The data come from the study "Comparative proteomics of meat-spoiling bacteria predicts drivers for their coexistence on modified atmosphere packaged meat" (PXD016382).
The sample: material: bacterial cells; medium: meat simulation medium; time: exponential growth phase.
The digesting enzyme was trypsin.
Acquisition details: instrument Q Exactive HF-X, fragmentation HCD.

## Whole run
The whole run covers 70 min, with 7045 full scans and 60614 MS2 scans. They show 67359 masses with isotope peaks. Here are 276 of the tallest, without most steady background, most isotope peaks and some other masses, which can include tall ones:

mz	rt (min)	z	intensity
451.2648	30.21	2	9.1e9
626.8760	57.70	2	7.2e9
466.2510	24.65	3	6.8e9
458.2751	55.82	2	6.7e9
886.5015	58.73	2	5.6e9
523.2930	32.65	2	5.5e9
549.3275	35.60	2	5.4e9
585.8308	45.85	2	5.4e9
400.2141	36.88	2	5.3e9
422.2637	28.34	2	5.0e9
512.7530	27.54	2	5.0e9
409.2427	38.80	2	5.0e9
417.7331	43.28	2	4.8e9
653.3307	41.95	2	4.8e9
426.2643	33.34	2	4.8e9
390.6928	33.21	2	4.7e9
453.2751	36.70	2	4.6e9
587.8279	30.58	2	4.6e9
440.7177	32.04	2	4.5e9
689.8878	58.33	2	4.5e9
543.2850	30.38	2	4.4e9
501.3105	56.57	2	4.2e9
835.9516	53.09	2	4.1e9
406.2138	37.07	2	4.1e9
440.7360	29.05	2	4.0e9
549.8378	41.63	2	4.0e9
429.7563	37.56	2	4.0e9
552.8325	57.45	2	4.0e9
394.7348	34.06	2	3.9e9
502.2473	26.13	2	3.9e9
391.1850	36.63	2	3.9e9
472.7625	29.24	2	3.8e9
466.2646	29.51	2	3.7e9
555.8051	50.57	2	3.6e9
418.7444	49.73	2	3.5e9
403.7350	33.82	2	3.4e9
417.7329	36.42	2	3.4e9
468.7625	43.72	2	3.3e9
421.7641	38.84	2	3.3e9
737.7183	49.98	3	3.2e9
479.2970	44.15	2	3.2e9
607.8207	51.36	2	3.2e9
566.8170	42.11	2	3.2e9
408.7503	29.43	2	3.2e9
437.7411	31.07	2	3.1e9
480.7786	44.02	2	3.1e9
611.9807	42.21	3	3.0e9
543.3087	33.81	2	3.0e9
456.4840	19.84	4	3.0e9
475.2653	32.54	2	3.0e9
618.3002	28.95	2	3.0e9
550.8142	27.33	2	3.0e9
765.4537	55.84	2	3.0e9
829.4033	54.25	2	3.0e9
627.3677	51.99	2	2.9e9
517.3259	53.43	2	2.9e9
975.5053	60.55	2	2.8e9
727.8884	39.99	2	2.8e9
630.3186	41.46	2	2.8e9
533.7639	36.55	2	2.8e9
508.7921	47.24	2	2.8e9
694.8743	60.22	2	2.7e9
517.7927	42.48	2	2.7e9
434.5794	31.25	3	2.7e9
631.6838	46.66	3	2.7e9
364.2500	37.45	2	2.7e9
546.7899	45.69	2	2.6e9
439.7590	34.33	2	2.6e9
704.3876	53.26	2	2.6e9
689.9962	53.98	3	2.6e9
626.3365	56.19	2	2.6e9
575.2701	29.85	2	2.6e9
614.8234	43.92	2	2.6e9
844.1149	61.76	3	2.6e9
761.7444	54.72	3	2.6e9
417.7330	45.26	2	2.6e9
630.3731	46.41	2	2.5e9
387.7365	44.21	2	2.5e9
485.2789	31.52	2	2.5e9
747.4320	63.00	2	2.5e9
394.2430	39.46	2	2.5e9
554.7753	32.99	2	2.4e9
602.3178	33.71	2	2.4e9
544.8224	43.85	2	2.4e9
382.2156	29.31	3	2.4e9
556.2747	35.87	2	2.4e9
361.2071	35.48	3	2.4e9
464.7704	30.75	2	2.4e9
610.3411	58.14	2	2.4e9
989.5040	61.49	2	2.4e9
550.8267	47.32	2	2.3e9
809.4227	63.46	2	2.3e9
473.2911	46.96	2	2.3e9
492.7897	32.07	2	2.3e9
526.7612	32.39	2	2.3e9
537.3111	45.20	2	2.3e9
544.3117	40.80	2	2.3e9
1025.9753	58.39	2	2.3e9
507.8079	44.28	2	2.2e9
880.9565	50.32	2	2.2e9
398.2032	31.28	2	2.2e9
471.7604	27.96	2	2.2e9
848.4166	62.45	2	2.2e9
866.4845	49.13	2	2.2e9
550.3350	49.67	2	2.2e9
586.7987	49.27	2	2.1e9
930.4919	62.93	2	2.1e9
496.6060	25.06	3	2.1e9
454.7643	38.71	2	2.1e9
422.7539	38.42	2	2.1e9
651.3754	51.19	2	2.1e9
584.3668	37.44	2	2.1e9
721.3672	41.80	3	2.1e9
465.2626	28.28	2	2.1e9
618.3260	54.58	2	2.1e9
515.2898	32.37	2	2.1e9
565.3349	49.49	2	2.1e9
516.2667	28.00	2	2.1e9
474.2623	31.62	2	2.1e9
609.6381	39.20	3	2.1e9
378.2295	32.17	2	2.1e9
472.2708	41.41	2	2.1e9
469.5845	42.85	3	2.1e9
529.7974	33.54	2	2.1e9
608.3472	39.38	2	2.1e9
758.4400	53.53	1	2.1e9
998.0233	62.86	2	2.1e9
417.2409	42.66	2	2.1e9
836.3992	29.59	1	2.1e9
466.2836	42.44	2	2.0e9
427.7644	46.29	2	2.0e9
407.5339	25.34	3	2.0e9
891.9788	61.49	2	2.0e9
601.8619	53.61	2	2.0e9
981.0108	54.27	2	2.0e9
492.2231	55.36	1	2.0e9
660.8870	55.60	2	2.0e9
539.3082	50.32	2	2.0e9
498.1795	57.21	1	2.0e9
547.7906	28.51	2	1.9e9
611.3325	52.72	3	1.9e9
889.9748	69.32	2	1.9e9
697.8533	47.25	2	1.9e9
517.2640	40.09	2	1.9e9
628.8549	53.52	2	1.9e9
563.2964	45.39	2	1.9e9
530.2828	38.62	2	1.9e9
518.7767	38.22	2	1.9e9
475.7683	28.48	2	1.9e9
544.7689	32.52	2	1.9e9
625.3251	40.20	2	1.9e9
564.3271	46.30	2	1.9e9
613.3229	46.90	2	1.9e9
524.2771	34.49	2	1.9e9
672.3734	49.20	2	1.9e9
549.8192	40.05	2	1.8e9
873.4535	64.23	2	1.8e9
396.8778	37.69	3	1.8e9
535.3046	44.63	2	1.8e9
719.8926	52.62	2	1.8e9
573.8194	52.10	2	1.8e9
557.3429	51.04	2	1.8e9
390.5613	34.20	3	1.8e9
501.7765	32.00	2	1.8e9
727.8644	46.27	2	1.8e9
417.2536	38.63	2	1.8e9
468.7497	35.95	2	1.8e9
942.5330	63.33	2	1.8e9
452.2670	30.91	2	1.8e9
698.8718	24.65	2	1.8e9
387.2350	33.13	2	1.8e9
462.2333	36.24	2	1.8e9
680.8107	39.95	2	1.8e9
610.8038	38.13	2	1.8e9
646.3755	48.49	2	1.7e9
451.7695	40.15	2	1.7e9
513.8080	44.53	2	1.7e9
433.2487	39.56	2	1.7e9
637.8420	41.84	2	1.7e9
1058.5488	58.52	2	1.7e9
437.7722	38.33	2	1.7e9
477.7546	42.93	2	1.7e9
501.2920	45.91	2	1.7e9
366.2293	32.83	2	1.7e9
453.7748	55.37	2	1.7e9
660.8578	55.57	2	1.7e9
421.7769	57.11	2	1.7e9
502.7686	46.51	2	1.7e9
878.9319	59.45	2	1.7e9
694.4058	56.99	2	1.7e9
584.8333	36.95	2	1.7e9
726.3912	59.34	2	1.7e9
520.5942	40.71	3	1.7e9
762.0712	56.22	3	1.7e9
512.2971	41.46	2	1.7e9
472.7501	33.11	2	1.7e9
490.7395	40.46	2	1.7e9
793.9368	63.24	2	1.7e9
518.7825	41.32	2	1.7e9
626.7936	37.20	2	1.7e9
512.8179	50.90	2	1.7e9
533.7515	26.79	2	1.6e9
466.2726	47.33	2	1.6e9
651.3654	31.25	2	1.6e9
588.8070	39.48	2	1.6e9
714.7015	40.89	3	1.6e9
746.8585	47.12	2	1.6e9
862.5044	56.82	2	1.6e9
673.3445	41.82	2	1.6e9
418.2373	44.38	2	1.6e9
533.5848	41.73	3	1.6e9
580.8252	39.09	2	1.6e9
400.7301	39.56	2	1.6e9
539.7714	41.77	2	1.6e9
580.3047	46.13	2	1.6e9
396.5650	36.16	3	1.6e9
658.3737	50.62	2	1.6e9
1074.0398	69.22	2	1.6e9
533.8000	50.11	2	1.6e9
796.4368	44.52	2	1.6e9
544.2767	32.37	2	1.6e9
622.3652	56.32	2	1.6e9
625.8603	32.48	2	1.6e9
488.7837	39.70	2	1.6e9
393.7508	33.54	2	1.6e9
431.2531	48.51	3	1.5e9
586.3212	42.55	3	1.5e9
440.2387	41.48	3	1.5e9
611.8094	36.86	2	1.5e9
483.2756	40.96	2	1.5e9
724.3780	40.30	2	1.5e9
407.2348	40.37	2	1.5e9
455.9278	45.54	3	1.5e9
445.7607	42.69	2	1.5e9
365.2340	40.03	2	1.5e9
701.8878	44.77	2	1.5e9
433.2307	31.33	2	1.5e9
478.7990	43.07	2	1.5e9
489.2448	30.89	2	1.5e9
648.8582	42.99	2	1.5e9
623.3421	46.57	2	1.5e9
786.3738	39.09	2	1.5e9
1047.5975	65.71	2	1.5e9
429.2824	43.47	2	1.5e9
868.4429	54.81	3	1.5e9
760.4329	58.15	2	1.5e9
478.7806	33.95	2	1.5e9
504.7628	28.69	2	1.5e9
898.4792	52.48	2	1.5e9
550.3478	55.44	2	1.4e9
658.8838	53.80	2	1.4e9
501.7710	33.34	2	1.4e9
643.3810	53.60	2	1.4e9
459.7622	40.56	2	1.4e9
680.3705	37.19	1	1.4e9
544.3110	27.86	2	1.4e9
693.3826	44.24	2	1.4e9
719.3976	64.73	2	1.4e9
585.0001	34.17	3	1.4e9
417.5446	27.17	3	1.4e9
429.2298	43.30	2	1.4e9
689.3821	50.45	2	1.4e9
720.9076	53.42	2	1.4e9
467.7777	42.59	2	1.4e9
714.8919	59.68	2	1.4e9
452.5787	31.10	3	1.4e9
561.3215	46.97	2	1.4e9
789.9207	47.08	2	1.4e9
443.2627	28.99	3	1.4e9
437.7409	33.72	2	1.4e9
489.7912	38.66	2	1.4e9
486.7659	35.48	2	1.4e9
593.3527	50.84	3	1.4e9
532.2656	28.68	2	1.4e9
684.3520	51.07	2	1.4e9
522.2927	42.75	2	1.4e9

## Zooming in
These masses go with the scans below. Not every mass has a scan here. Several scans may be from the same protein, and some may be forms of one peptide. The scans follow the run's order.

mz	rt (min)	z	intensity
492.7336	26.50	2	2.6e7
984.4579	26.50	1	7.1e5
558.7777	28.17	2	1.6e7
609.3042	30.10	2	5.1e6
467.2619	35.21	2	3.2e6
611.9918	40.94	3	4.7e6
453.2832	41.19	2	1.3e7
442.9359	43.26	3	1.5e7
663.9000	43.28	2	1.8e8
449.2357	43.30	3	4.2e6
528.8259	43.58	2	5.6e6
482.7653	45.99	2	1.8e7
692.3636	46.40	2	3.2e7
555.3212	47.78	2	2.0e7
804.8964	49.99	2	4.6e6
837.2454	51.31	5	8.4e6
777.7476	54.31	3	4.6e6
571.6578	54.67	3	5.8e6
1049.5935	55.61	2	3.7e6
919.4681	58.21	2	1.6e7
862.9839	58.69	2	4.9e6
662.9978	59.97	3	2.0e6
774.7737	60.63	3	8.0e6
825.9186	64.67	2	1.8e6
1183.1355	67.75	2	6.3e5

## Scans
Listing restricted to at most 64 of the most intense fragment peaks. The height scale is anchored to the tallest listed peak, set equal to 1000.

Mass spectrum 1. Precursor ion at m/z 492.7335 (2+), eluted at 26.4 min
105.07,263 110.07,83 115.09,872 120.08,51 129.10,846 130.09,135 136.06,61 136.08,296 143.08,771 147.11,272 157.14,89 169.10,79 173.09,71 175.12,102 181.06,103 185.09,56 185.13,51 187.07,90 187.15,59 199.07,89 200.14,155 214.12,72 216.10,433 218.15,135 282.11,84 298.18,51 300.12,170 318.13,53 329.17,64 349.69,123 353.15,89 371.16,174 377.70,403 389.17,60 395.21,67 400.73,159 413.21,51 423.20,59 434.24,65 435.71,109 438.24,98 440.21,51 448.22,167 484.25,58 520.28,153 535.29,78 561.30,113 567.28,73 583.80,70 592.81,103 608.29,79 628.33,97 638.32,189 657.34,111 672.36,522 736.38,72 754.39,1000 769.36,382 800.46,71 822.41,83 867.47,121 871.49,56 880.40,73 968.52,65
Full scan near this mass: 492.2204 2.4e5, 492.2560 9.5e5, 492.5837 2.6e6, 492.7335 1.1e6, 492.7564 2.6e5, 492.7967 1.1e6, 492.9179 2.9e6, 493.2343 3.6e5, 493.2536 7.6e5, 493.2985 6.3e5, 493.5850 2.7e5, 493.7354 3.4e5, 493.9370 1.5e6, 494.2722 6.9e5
Best hit: SQMAEGYAK [very high]
Fragment matches:
129.10 → y1-H2O
130.09 → y1-NH3
136.08 → immonium Y
147.11 → y1
199.07 → b2-NH3
200.14 → y2-H2O
216.10 → b2
218.15 → y2
438.24 → y4
440.21 → y8-H2O^2+
567.28 → y5
638.32 → y6
769.36 → y7
880.40 → y8-NH3

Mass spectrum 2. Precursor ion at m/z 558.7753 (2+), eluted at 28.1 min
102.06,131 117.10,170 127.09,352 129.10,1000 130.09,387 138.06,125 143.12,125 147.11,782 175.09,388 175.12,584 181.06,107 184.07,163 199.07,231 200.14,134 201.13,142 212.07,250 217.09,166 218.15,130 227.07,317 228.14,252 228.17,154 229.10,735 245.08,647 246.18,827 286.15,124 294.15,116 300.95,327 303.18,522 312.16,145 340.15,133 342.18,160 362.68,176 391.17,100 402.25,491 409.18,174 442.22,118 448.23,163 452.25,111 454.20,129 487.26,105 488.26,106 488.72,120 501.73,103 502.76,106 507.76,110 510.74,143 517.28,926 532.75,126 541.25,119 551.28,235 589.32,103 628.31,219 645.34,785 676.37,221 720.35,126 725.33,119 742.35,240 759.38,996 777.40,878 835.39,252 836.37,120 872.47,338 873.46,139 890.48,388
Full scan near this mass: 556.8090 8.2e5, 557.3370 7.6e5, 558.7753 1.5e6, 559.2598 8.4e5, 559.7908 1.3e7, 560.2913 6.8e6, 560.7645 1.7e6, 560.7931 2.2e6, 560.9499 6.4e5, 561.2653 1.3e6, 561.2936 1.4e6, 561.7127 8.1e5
Best hit: EDLNQDVQR [very high]
Fragment matches:
102.06 → a1
175.12 → y1
217.09 → a2
227.07 → b2-H2O
245.08 → b2
286.15 → y2-NH3
303.18 → y2
340.15 → b3-H2O
402.25 → y3
454.20 → b4-H2O
517.28 → y4
628.31 → y5-NH3
645.34 → y5
742.35 → y6-NH3
759.38 → y6
872.47 → y7

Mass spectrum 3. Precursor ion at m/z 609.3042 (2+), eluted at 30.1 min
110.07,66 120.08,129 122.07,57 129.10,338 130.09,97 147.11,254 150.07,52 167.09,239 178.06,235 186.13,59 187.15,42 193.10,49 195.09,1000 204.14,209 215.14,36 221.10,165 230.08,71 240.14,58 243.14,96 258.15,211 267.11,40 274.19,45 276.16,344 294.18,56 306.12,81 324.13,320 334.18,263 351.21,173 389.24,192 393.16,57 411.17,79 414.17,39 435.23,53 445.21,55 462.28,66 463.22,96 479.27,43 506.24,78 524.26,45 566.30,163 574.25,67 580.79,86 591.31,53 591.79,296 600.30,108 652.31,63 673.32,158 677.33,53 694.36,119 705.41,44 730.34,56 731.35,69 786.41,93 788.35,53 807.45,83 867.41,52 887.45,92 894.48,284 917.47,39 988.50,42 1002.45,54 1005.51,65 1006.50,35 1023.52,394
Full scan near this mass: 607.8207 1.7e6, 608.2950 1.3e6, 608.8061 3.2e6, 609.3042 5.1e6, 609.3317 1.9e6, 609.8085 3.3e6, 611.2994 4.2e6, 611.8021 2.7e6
Best hit: GHESIQSQFGK [high]
Fragment matches:
110.07 → immonium H
120.08 → immonium F
129.10 → y1-H2O
130.09 → y1-NH3
147.11 → y1
167.09 → a2
186.13 → y2-H2O
195.09 → b2
204.14 → y2
267.11 → internal-HE
306.12 → b3-H2O
324.13 → b3
334.18 → y3-NH3
351.21 → y3
393.16 → b4-H2O
411.17 → b4
479.27 → y4
506.24 → b5-H2O
524.26 → b5
566.30 → y5
580.79 → y10^2+
600.30 → precursor-H2O^2+
652.31 → b6
677.33 → y6-NH3
694.36 → y6
807.45 → y7
867.41 → b8
894.48 → y8
1005.51 → y9-H2O
1006.50 → y9-NH3
1023.52 → y9

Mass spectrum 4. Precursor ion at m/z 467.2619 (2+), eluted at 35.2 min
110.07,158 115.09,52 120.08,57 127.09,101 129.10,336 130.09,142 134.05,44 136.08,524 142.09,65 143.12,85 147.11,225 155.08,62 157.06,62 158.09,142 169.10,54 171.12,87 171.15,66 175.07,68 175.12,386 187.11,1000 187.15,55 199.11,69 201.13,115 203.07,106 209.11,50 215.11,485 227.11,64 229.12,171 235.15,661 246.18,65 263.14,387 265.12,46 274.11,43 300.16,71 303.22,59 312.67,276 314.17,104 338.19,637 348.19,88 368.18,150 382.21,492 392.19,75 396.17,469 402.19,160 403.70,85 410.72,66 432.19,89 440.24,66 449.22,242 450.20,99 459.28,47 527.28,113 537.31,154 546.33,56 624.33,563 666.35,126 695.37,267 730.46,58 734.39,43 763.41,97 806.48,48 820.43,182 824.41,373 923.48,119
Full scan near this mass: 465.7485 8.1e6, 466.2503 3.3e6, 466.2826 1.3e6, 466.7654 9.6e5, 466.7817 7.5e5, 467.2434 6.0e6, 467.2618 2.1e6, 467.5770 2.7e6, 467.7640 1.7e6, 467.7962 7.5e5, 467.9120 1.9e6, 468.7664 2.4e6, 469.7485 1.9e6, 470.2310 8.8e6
Best hit: LGPEGAYVK [very high]
Fragment matches:
129.10 → y1-H2O
130.09 → y1-NH3
136.08 → immonium Y
143.12 → a2
147.11 → y1
171.12 → b2
246.18 → y2
382.21 → y7^2+
410.72 → y8^2+
537.31 → y5
666.35 → y6
763.41 → y7
820.43 → y8

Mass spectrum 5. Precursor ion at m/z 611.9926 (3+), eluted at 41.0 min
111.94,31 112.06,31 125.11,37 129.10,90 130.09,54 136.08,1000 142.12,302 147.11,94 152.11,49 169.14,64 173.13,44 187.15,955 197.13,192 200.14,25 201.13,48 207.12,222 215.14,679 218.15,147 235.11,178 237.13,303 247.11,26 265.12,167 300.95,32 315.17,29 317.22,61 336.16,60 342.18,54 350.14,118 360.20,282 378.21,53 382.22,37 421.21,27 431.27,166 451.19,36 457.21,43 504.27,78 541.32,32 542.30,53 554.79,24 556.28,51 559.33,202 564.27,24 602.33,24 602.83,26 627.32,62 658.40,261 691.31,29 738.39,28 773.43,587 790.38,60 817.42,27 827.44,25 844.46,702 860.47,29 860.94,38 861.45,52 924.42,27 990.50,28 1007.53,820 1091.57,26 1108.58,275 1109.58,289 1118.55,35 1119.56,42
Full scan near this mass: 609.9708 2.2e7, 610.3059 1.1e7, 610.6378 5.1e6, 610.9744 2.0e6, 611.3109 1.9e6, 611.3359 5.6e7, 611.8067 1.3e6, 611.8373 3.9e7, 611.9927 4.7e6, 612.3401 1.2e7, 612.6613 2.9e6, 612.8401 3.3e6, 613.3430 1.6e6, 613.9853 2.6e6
Best hit: no peptide assigned

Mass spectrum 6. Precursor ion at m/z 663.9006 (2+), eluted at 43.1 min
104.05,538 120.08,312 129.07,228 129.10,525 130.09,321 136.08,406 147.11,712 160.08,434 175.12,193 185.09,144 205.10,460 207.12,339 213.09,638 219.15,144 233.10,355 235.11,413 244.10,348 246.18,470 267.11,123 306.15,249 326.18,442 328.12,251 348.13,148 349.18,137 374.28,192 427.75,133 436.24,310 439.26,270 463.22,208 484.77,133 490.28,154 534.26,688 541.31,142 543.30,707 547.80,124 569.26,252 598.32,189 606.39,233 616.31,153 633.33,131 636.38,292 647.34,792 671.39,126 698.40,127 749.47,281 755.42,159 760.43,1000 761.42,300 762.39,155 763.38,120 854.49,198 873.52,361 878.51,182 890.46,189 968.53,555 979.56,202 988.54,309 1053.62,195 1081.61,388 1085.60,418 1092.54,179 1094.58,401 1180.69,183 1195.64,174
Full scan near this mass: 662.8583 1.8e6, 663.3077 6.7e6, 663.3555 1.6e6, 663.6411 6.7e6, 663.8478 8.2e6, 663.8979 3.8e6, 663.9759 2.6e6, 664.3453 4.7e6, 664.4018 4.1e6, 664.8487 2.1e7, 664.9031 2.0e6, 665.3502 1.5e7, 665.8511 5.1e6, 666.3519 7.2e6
Best hit: DRVVVEGVNIVK [very high]
Fragment matches:
129.10 → y1-H2O
130.09 → y1-NH3
147.11 → y1
246.18 → y2
427.75 → b8^2+
484.77 → b9^2+
541.31 → b10^2+
606.39 → y11^2+
698.40 → b6
755.42 → b7
854.49 → b8
968.53 → b9
1053.62 → a10
1081.61 → b10
1180.69 → b11
Probably mixed in: AGDPDILIANSDK/2 at m/z 664.85, with b2 129.07, b3 244.10, y3 349.18, y4 463.22, y5 534.26, b6 569.26, y6 647.34, y7 760.43, y8 873.52, y9 988.54, y10 1085.60

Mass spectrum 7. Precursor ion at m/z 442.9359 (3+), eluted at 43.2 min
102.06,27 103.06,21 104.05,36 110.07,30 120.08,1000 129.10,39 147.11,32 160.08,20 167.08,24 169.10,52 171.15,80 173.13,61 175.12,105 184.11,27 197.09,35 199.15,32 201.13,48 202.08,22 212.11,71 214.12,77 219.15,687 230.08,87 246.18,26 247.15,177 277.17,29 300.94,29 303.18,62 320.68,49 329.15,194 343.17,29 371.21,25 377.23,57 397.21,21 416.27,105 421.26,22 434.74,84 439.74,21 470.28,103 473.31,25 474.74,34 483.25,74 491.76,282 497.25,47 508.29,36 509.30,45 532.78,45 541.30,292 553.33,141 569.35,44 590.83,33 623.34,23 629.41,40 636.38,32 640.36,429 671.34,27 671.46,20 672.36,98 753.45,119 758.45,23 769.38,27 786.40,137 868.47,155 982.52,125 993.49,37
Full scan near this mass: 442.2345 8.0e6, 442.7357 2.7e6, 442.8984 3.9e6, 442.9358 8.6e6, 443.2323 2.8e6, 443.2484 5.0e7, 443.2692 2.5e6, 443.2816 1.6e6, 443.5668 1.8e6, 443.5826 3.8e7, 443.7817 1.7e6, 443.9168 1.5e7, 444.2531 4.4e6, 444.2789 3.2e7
Best hit: DRVVVEGVNIVK [high]
Fragment matches:
102.06 → immonium E
129.10 → y1-H2O
147.11 → y1
246.18 → y2
371.21 → b3
470.28 → b4
473.31 → y4
569.35 → b5
629.41 → y6
758.45 → y7
Probably mixed in: FVVNDISHLQR/3 at m/z 443.25, with y1 175.12, b2 247.15, y2 303.18, y3 416.27, y4 553.33, y5 640.36, y6 753.45, y7 868.47, y8 982.52

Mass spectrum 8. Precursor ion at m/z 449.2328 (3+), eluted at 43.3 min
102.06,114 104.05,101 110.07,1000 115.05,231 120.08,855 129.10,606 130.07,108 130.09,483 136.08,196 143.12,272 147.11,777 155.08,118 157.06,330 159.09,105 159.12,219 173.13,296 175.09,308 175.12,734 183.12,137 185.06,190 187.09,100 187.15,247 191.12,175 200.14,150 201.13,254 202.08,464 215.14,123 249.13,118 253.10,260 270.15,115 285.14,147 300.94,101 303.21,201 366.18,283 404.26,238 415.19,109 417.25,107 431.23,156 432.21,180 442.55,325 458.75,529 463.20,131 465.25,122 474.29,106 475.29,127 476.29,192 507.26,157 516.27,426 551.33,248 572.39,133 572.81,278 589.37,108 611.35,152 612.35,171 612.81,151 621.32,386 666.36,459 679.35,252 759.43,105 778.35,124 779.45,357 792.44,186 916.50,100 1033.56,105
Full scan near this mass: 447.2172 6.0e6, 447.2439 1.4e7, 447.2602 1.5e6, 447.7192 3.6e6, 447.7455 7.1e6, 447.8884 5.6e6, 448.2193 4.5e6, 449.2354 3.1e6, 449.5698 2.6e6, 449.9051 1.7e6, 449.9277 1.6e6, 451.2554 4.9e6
Best hit: SNIDHIDFTGVK [high]
Fragment matches:
110.07 → immonium H
120.08 → immonium F
129.10 → y1-H2O
130.09 → y1-NH3
147.11 → y1
185.06 → b2-NH3
202.08 → b2
249.13 → internal-FT
253.10 → internal-DH
303.21 → y3
366.18 → internal-IDH
404.26 → y4
458.75 → y8^2+
507.26 → y9-H2O^2+
516.27 → y9^2+
551.33 → y5
572.81 → y10^2+
621.32 → y11-NH3^2+
666.36 → y6
778.35 → b7-NH3
916.50 → y8

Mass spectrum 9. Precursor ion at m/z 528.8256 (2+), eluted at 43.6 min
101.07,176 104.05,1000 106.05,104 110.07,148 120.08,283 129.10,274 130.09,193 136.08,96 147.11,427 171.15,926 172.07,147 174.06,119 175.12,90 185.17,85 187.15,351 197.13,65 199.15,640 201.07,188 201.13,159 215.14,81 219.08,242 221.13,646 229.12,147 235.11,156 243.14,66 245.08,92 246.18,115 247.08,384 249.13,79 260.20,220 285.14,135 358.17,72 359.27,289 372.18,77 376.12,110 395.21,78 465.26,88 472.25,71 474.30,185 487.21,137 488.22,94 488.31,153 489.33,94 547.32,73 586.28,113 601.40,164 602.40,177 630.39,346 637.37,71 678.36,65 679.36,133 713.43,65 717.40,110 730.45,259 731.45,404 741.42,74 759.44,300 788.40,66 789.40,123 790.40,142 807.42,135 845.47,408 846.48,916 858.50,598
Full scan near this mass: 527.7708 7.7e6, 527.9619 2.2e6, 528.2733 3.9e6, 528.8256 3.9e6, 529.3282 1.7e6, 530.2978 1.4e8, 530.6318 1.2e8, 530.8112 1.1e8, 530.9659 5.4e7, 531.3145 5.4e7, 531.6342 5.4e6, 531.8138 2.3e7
Best hit: VVVEGVN(+0.98)IVK [very high]
Fragment matches:
129.10 → y1-H2O
130.09 → y1-NH3
147.11 → y1
171.15 → a2
199.15 → b2
246.18 → y2
359.27 → y3
474.30 → y4
630.39 → y6
741.42 → y7-H2O
759.44 → y7
858.50 → y8

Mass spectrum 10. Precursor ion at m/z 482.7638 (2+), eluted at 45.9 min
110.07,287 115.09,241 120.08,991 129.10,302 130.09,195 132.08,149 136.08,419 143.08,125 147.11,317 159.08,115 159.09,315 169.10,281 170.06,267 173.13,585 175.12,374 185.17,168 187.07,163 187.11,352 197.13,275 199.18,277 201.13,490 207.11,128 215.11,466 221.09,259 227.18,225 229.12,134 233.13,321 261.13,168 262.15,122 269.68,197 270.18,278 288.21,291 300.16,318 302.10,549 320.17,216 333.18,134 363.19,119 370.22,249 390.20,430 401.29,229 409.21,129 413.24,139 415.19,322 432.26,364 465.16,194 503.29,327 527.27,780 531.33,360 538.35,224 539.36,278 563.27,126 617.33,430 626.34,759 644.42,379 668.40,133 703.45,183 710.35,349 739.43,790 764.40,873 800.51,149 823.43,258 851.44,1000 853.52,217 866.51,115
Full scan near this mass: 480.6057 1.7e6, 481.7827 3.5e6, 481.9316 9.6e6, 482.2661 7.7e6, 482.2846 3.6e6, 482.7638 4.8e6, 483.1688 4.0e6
Best hit: LSFNLGGEK [very high]
Fragment matches:
120.08 → immonium F
129.10 → y1-H2O
130.09 → y1-NH3
147.11 → y1
173.13 → a2
201.13 → b2
333.18 → y3
390.20 → y4
503.29 → y5
617.33 → y6
764.40 → y7
851.44 → y8

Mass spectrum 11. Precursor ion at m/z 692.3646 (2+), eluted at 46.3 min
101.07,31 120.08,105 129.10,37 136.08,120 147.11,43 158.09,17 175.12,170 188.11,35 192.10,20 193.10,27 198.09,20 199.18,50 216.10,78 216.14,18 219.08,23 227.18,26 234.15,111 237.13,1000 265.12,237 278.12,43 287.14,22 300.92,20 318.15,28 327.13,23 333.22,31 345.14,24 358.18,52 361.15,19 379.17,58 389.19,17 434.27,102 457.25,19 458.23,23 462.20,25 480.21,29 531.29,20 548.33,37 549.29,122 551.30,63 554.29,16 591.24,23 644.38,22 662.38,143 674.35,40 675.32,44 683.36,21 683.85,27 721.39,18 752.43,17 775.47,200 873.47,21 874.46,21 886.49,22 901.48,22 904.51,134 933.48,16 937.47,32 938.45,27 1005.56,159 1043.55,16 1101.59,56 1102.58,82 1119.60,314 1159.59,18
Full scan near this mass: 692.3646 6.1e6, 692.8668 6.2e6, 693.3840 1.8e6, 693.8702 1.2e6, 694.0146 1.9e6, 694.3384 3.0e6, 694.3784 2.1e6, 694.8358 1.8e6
Best hit: TYNTELLDTVSK [very high]
Fragment matches:
129.10 → y1-H2O
136.08 → immonium Y
147.11 → y1
188.11 → internal-NT-CO
198.09 → internal-NT-H2O
199.18 → internal-LL-CO
216.10 → internal-NT
216.14 → y2-H2O
227.18 → internal-LL
234.15 → y2
237.13 → a2
265.12 → b2
278.12 → internal-YN
327.13 → internal-NTE-H2O
333.22 → y3
345.14 → internal-NTE
361.15 → b3-H2O
379.17 → b3
434.27 → y4
458.23 → internal-NTEL
462.20 → b4-H2O
480.21 → b4
531.29 → y5-H2O
549.29 → y5
551.30 → y10-H2O^2+
662.38 → y6
683.36 → precursor-H2O^2+
683.85 → precursor-NH3^2+
775.47 → y7
904.51 → y8
1005.56 → y9
1101.59 → y10-H2O
1102.58 → y10-NH3
1119.60 → y10

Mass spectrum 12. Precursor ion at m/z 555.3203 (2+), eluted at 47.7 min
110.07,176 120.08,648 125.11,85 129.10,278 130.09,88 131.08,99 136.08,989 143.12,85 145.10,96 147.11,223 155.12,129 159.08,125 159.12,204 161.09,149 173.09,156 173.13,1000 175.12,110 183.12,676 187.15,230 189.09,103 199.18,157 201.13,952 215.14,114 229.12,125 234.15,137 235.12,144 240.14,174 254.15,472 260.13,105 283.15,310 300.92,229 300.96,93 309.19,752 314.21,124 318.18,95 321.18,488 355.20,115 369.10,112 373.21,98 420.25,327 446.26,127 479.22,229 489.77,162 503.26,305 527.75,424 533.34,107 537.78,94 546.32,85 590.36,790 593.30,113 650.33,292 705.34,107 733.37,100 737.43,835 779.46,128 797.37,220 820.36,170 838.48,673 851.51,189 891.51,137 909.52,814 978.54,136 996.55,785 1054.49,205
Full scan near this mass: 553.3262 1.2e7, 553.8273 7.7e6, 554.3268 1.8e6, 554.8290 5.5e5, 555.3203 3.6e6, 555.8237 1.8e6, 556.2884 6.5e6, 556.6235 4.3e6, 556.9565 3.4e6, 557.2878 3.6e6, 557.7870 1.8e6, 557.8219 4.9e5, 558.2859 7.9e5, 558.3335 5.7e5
Best hit: LSATFGLVSSK [very high]
Fragment matches:
120.08 → immonium F
129.10 → y1-H2O
130.09 → y1-NH3
131.08 → internal-SA-CO
145.10 → internal-AT-CO
147.11 → y1
159.08 → internal-SA
173.09 → internal-AT
173.13 → a2
183.12 → b2-H2O
201.13 → b2
234.15 → y2
254.15 → b3-H2O
260.13 → internal-SAT
318.18 → internal-FGL
321.18 → y3
355.20 → b4-H2O
373.21 → b4
420.25 → y4
446.26 → y9-H2O^2+
489.77 → y10-H2O^2+
533.34 → y5
546.32 → precursor-H2O^2+
590.36 → y6
737.43 → y7
838.48 → y8
891.51 → y9-H2O
909.52 → y9
978.54 → y10-H2O
996.55 → y10

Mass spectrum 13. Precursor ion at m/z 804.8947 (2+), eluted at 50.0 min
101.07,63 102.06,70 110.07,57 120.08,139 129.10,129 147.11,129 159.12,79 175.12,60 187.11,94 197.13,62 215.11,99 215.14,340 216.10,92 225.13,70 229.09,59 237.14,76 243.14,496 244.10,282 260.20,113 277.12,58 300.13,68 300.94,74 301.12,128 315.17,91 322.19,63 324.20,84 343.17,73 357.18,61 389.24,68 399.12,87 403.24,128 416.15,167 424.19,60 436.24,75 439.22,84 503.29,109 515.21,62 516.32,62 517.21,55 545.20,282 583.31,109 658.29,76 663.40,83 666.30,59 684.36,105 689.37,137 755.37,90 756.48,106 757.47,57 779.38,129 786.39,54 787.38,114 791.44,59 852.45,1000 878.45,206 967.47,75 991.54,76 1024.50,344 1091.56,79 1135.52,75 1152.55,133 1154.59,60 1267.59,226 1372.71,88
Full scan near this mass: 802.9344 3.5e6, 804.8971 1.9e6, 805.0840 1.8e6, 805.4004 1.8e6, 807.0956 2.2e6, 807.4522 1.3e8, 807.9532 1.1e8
Best hit: ELVDQGDPATFNFR [very high]
Fragment matches:
101.07 → immonium Q
102.06 → a1
120.08 → immonium F
175.12 → y1
187.11 → internal-VD-CO
215.11 → internal-VD
215.14 → a2
216.10 → internal-DQ-CO
225.13 → b2-H2O
243.14 → b2
244.10 → internal-DQ
301.12 → internal-DQG
322.19 → y2
324.20 → b3-H2O
343.17 → internal-VDQ
436.24 → y3
439.22 → b4-H2O
583.31 → y4
684.36 → y5
852.45 → y7
967.47 → y8
1024.50 → y9
1135.52 → y10-NH3
1152.55 → y10
1267.59 → y11

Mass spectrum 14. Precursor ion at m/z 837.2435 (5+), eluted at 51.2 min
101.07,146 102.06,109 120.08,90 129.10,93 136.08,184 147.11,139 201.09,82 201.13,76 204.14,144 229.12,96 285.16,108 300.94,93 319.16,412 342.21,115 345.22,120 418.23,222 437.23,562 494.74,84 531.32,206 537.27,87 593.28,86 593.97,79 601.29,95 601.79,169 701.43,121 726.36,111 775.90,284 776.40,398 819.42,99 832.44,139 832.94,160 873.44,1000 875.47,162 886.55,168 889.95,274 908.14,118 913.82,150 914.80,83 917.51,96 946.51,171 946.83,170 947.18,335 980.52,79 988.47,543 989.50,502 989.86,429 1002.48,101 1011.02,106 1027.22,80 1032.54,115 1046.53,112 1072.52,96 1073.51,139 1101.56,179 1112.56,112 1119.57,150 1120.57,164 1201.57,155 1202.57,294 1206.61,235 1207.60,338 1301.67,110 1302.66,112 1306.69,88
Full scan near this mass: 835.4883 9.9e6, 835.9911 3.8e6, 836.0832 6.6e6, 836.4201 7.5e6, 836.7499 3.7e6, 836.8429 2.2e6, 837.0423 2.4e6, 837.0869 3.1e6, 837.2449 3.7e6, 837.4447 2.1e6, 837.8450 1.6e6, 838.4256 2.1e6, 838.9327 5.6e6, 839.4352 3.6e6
Best hit: KHQKPSNEYPQGGVIDIEAPIHVSNVQLLDPSTNEPTK at M+2 [moderate]; alternatively KHQKPSNEYPQGGVIDIEAPIHVSN(+0.98)VQLLDPSTNEPTK at M+1 [very low]
Fragment matches under the best match:
101.07 → immonium Q
102.06 → immonium E
129.10 → y1-H2O
136.08 → immonium Y
147.11 → y1
201.09 → internal-EA
229.12 → y4-NH3^2+
342.21 → internal-IDI
345.22 → y3
437.23 → y8^2+
494.74 → y9^2+
726.36 → b13^2+
775.90 → b14^2+
776.40 → y7
832.44 → b15^2+
832.94 → b15^2+ M+1
873.44 → y8
889.95 → b16^2+
913.82 → b25^3+
946.51 → b17^2+
946.83 → b26^3+
988.47 → y9
1011.02 → b18^2+
1027.22 → b28^3+
1046.53 → b19^2+
1101.56 → y10
1112.56 → b9
1306.69 → y24-H2O^2+

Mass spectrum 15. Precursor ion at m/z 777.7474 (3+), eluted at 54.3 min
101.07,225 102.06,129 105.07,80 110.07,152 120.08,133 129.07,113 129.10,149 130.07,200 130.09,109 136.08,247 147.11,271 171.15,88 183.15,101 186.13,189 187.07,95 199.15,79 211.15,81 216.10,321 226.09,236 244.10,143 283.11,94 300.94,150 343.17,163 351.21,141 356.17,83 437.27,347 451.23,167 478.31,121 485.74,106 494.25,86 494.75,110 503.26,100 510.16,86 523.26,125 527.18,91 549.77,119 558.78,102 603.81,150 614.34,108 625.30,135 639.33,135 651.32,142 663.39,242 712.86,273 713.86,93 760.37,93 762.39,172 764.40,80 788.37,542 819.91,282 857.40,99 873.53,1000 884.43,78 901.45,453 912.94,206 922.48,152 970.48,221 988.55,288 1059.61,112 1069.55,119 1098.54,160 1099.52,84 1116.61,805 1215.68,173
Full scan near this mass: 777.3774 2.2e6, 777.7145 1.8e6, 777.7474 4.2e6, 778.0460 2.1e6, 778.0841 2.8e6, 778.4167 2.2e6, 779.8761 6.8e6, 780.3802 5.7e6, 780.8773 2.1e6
Best hit: LGHSTEYISQVGADPLGQFAIK [high]
Fragment matches:
101.07 → immonium Q
102.06 → immonium E
110.07 → immonium H
120.08 → immonium F
129.07 → internal-GA
129.10 → y1-H2O
130.09 → y1-NH3
136.08 → immonium Y
147.11 → y1
183.15 → internal-PL-CO
187.07 → internal-AD
211.15 → internal-PL
216.10 → internal-SQ
244.10 → internal-GAD
343.17 → internal-VGAD
437.27 → y8^2+
451.23 → b8^2+
478.31 → y4
485.74 → b9-H2O^2+
494.75 → b9^2+
549.77 → b10-H2O^2+
558.78 → b10^2+
614.34 → internal-PLGQFA
625.30 → b6
663.39 → y6
760.37 → a7
788.37 → b7
873.53 → y8
901.45 → b8
970.48 → b9-H2O
988.55 → y9
1059.61 → y10
1098.54 → b10-H2O
1099.52 → b10-NH3
1116.61 → y11
1215.68 → y12

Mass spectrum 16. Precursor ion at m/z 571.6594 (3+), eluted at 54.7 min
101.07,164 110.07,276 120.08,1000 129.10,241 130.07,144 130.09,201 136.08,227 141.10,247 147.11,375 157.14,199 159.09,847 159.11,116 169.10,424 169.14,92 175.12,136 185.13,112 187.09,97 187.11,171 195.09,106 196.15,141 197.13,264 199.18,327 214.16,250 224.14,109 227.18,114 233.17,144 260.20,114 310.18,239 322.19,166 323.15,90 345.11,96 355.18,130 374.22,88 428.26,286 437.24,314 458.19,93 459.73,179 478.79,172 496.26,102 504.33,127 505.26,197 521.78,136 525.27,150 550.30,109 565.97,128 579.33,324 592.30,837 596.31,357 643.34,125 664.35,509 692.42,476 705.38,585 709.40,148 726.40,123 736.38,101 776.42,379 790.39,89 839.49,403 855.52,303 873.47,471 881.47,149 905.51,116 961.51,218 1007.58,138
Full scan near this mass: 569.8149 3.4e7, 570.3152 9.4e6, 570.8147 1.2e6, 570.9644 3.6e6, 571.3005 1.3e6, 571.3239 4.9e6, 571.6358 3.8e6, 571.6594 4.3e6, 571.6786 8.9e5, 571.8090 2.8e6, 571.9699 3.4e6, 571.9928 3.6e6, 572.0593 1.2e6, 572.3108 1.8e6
Best hit: IAHLSGIFPAISMQAR at M+1 [very high]
Fragment matches:
101.07 → immonium Q
110.07 → immonium H
120.08 → immonium F
157.14 → a2
175.12 → y1
185.13 → b2
322.19 → b3
374.22 → y3
437.24 → y8^2+
505.26 → y4
579.33 → b6
592.30 → y5
692.42 → b7
705.38 → y6
776.42 → y7
839.49 → b8
873.47 → y8
1007.58 → b10

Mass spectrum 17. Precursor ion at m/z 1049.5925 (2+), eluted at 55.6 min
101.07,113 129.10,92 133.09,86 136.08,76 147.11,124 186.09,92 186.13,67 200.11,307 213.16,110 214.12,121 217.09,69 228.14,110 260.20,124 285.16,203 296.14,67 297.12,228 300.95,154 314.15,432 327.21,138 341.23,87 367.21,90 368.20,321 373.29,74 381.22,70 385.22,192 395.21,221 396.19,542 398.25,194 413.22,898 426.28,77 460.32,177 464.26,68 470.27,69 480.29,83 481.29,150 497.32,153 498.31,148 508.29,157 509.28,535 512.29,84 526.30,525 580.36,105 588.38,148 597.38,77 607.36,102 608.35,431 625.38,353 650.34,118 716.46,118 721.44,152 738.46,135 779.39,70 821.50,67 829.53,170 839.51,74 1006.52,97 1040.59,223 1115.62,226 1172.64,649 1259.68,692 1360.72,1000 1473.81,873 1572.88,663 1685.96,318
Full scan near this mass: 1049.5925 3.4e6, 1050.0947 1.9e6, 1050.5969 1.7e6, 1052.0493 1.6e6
Best hit: QANVIVLTSGGNDLQQSLLK [very high]
Fragment matches:
101.07 → a1
129.10 → y1-H2O
147.11 → y1
186.09 → internal-AN
186.13 → internal-NV-CO
200.11 → b2
213.16 → internal-VI
214.12 → internal-NV
260.20 → y2
285.16 → internal-ANV
296.14 → b3-H2O
297.12 → b3-NH3
314.15 → b3
327.21 → internal-NVI
373.29 → y3
385.22 → a4
395.21 → b4-H2O
396.19 → b4-NH3
398.25 → internal-ANVI
413.22 → b4
426.28 → internal-NVIV
460.32 → y4
498.31 → a5
508.29 → b5-H2O
509.28 → b5-NH3
526.30 → b5
588.38 → y5
607.36 → b6-H2O
608.35 → b6-NH3
625.38 → b6
721.44 → b7-NH3
738.46 → b7
821.50 → b8-H2O
829.53 → y7
839.51 → b8
1040.59 → b11
1115.62 → y10
1172.64 → y11
1259.68 → y12
1360.72 → y13
1473.81 → y14
1572.88 → y15
1685.96 → y16

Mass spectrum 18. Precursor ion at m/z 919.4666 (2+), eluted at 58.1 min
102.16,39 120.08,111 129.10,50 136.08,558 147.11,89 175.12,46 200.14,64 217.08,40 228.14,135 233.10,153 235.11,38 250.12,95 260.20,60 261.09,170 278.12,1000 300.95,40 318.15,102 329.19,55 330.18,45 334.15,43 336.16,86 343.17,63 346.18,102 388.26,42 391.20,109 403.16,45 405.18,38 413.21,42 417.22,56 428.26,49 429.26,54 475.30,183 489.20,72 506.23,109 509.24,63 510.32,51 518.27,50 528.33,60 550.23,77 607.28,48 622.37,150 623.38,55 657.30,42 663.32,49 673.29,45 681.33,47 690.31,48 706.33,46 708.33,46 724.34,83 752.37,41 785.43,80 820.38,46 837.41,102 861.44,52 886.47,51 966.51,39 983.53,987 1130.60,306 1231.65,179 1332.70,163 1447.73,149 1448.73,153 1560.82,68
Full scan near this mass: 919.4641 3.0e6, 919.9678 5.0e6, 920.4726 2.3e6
Best hit: YNLDTTFPTYFSQIK [very high]
Fragment matches:
120.08 → immonium F
129.10 → y1-H2O
136.08 → immonium Y
147.11 → y1
200.14 → internal-NL-CO
217.08 → internal-DT
228.14 → internal-NL
235.11 → internal-FS
250.12 → a2
260.20 → y2
261.09 → b2-NH3
278.12 → b2
329.19 → internal-SQI
343.17 → internal-NLD
346.18 → internal-TFP
388.26 → y3
391.20 → b3
475.30 → y4
489.20 → b4-NH3
506.23 → b4
509.24 → internal-FPTY
607.28 → b5
622.37 → y5
690.31 → b6-H2O
708.33 → b6
724.34 → internal-PTYFSQ
785.43 → y6
886.47 → y7
966.51 → y8-NH3
983.53 → y8
1130.60 → y9
1231.65 → y10
1332.70 → y11
1447.73 → y12
1448.73 → y12 M+1
1560.82 → y13

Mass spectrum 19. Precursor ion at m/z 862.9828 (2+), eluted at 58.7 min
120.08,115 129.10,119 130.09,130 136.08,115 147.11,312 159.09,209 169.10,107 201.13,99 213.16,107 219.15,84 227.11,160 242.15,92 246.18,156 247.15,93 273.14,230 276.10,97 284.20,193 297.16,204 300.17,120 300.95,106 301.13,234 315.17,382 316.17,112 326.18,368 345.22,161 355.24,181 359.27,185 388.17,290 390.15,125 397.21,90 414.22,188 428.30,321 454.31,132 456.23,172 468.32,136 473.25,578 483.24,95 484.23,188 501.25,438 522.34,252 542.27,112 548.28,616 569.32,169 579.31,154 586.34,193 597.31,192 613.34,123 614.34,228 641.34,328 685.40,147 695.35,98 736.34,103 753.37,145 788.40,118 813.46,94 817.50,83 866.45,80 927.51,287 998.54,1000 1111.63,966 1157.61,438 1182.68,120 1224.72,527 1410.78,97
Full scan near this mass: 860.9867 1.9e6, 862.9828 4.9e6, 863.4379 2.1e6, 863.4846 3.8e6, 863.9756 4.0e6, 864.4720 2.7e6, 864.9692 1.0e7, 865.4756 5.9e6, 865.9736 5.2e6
Best hit: LSNWLIANQYYLVK [very high]
Fragment matches:
129.10 → y1-H2O
130.09 → y1-NH3
136.08 → immonium Y
147.11 → y1
159.09 → immonium W
201.13 → b2
213.16 → internal-LV
246.18 → y2
273.14 → internal-NW-CO
297.16 → b3-H2O
300.17 → internal-WL
301.13 → internal-NW
315.17 → b3
359.27 → y3
388.17 → internal-SNW
414.22 → internal-NWL
483.24 → b4-H2O
484.23 → b4-NH3
501.25 → b4
522.34 → y4
586.34 → a5
597.31 → b5-NH3
614.34 → b5
685.40 → y5
813.46 → y6
927.51 → y7
998.54 → y8
1111.63 → y9
1224.72 → y10

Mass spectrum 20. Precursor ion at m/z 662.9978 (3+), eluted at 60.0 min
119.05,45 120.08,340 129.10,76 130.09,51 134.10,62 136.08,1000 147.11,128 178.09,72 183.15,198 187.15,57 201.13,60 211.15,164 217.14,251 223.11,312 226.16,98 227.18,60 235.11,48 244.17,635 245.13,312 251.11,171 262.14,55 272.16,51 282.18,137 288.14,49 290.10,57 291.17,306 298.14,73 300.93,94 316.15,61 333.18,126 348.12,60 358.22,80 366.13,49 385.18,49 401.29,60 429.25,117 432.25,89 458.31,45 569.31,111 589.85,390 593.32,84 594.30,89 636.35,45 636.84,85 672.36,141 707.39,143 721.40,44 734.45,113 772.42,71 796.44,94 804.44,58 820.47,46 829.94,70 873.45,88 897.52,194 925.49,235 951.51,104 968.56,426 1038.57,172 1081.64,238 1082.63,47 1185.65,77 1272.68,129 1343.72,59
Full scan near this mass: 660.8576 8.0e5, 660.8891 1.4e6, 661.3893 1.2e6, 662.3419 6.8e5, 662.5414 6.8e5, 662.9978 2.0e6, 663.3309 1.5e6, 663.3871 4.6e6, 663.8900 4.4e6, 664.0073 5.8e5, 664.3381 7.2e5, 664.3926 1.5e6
Best hit: unidentified

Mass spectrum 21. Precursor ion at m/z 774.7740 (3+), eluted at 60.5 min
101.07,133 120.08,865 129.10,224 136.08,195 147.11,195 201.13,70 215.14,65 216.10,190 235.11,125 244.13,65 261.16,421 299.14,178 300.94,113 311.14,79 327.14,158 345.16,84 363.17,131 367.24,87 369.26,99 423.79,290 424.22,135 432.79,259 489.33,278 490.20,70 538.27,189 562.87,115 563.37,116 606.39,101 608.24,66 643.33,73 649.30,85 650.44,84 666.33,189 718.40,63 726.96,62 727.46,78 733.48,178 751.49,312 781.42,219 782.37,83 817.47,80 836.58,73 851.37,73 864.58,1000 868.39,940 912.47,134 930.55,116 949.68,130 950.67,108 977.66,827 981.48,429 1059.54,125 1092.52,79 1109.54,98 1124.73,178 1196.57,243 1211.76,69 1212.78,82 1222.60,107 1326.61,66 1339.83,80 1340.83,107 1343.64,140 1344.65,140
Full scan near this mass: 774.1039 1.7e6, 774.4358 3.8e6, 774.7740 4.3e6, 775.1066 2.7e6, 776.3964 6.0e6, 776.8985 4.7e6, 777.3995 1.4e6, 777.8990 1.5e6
Best hit: LVRPALTLIFSQLSDQNYNK at M+2 [very high]
Fragment matches:
101.07 → immonium Q
120.08 → immonium F
129.10 → y1-H2O
136.08 → immonium Y
147.11 → y1
201.13 → internal-LS
215.14 → internal-LT
216.10 → internal-SQ
235.11 → internal-FS
244.13 → y2-NH3
261.16 → y2
345.16 → internal-FSQ-H2O
363.17 → internal-FSQ
367.24 → b7-H2O^2+
369.26 → b3
423.79 → b8-H2O^2+
424.22 → y3
432.79 → b8^2+
489.33 → b9^2+
538.27 → y4
562.87 → b10^2+
563.37 → b10^2+ M+1
606.39 → b11^2+
649.30 → y5-NH3
650.44 → b6
666.33 → y5
726.96 → b13^2+
727.46 → b13^2+ M+1
733.48 → b7-H2O
751.49 → b7
836.58 → a8
851.37 → y7-NH3
864.58 → b8
868.39 → y7
977.66 → b9
981.48 → y8
1092.52 → y9-NH3
1109.54 → y9
1124.73 → b10
1196.57 → y10
1211.76 → b11
1326.61 → y11-NH3
1339.83 → b12
1340.83 → b12 M+1
1343.64 → y11
1344.65 → y11 M+1

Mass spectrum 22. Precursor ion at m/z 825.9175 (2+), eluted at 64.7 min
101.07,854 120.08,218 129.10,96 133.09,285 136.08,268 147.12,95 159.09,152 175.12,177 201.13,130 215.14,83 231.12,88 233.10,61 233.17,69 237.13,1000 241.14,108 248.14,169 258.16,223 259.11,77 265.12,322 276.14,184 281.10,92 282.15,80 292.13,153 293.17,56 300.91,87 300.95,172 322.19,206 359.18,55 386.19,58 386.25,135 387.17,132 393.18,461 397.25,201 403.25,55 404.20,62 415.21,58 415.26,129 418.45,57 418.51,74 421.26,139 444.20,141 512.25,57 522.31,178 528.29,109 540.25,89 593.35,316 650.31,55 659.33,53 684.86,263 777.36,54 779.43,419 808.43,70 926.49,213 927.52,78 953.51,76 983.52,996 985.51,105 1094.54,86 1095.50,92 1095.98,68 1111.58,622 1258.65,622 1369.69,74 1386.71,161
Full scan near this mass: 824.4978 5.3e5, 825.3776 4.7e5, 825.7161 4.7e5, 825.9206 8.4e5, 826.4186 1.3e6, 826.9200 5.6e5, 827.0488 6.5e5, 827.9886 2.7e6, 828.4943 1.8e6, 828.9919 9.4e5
Best hit: TYQFQGFWATVFR [very high]
Fragment matches:
101.07 → immonium Q
120.08 → immonium F
136.08 → immonium Y
159.09 → immonium W
175.12 → y1
201.13 → internal-TV
237.13 → a2
248.14 → internal-QF-CO
265.12 → b2
276.14 → internal-QF
292.13 → internal-YQ
322.19 → y2
359.18 → internal-WAT
393.18 → b3
403.25 → y3-H2O
404.20 → internal-QFQ
421.26 → y3
512.25 → a4
522.31 → y4
540.25 → b4
593.35 → y5
684.86 → y11-H2O^2+
779.43 → y6
983.52 → y8
1111.58 → y9
1258.65 → y10
1369.69 → y11-NH3
1386.71 → y11

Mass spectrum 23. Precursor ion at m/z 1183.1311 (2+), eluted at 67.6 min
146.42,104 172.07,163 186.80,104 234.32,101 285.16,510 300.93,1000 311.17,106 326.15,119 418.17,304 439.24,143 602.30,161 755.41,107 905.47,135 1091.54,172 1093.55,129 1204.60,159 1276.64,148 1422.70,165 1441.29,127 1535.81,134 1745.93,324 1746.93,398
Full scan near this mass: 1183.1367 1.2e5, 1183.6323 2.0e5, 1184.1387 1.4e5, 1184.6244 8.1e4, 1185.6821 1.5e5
Best hit: NGIYTAPILFALADSEVQESVK [high]
Fragment matches:
172.07 → b2
285.16 → b3
602.30 → b6-H2O
905.47 → y8
1091.54 → y10
1204.60 → y11
1422.70 → y13
1535.81 → y14
1745.93 → y16
1746.93 → y16 M+1

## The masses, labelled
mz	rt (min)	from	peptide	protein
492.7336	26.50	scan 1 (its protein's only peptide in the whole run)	SQMAEGYAK	Arsenate reductase (A0ABP2B944) (rests on one peptide)
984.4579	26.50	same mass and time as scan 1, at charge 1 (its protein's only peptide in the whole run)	SQMAEGYAK	Arsenate reductase (A0ABP2B944) (rests on one peptide)
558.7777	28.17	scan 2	EDLNQDVQR	Lysophospholipase (A0A9Q3SXN5)
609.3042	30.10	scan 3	GHESIQSQFGK	Heptaprenyl diphosphate synthase component II (A0A9Q3SXP7)
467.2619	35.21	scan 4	LGPEGAYVK	2-dehydro-3-deoxygluconate kinase (A0A9Q3SX53)
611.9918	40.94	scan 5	not assigned	-
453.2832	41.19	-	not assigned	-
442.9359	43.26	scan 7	DRVVVEGVNIVK	rplX
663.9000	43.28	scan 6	DRVVVEGVNIVK	rplX
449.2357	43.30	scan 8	SNIDHIDFTGVK	2-dehydro-3-deoxygluconate kinase (A0A9Q3SX53)
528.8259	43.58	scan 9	VVVEGVN(+0.98)IVK	rplX
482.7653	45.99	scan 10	LSFNLGGEK	Uncharacterized protein (A0A9Q3SW31)
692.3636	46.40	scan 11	TYNTELLDTVSK	Heptaprenyl diphosphate synthase component II (A0A9Q3SXP7)
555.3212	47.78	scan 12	LSATFGLVSSK	Heptaprenyl diphosphate synthase component II (A0A9Q3SXP7)
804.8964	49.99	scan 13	ELVDQGDPATFNFR	2-dehydro-3-deoxygluconate kinase (A0A9Q3SX53)
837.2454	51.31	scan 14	KHQKPSNEYPQGGVIDIEAPIHVSNVQLLDPSTNEPTK at M+2 (uncertain)	rplX
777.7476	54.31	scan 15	LGHSTEYISQVGADPLGQFAIK	2-dehydro-3-deoxygluconate kinase (A0A9Q3SX53)
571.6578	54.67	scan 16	IAHLSGIFPAISMQAR at M+1	2-dehydro-3-deoxygluconate kinase (A0A9Q3SX53)
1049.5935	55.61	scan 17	QANVIVLTSGGNDLQQSLLK	Lysophospholipase (A0A9Q3SXN5)
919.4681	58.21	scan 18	YNLDTTFPTYFSQIK	Heptaprenyl diphosphate synthase component II (A0A9Q3SXP7)
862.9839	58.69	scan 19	LSNWLIANQYYLVK	Uncharacterized protein (A0A9Q3SW31)
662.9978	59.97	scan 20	not assigned	-
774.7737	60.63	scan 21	LVRPALTLIFSQLSDQNYNK at M+2	Heptaprenyl diphosphate synthase component II (A0A9Q3SXP7)
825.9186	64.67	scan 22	TYQFQGFWATVFR	Uncharacterized protein (A0A9Q3SW31)
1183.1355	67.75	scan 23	NGIYTAPILFALADSEVQESVK	Heptaprenyl diphosphate synthase component II (A0A9Q3SXP7)

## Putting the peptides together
- Scans 2 and 17: 2 peptides of Lysophospholipase (KIJ12_04920, A0A9Q3SXN5). These scans cover residues 118-137 and 195-203 of its 308 residues.
- Scans 3, 11, 12, 18, 21 and 23: 6 peptides of Heptaprenyl diphosphate synthase component II (C122C_0226, A0A9Q3SXP7). These scans cover residues 51-70, 101-111, 160-174, 183-205 and 242-263 of its 332 residues.
- Scans 4, 8, 13, 15 and 16: 5 peptides of 2-dehydro-3-deoxygluconate kinase (C122C_1986, A0A9Q3SX53). These scans cover residues 47-68, 94-107, 118-145 and 230-238 of its 320 residues.
- Scans 6, 7, 9 and 14: 3 peptides of Large ribosomal subunit protein uL24 (rplX, A0A9Q3XV08). These scans cover residues 31-80 of its 102 residues.
- Scans 10, 19 and 22: 3 peptides of Uncharacterized protein (KIJ12_01770, A0A9Q3SW31). These scans cover residues 97-109, 113-126 and 135-143 of its 148 residues.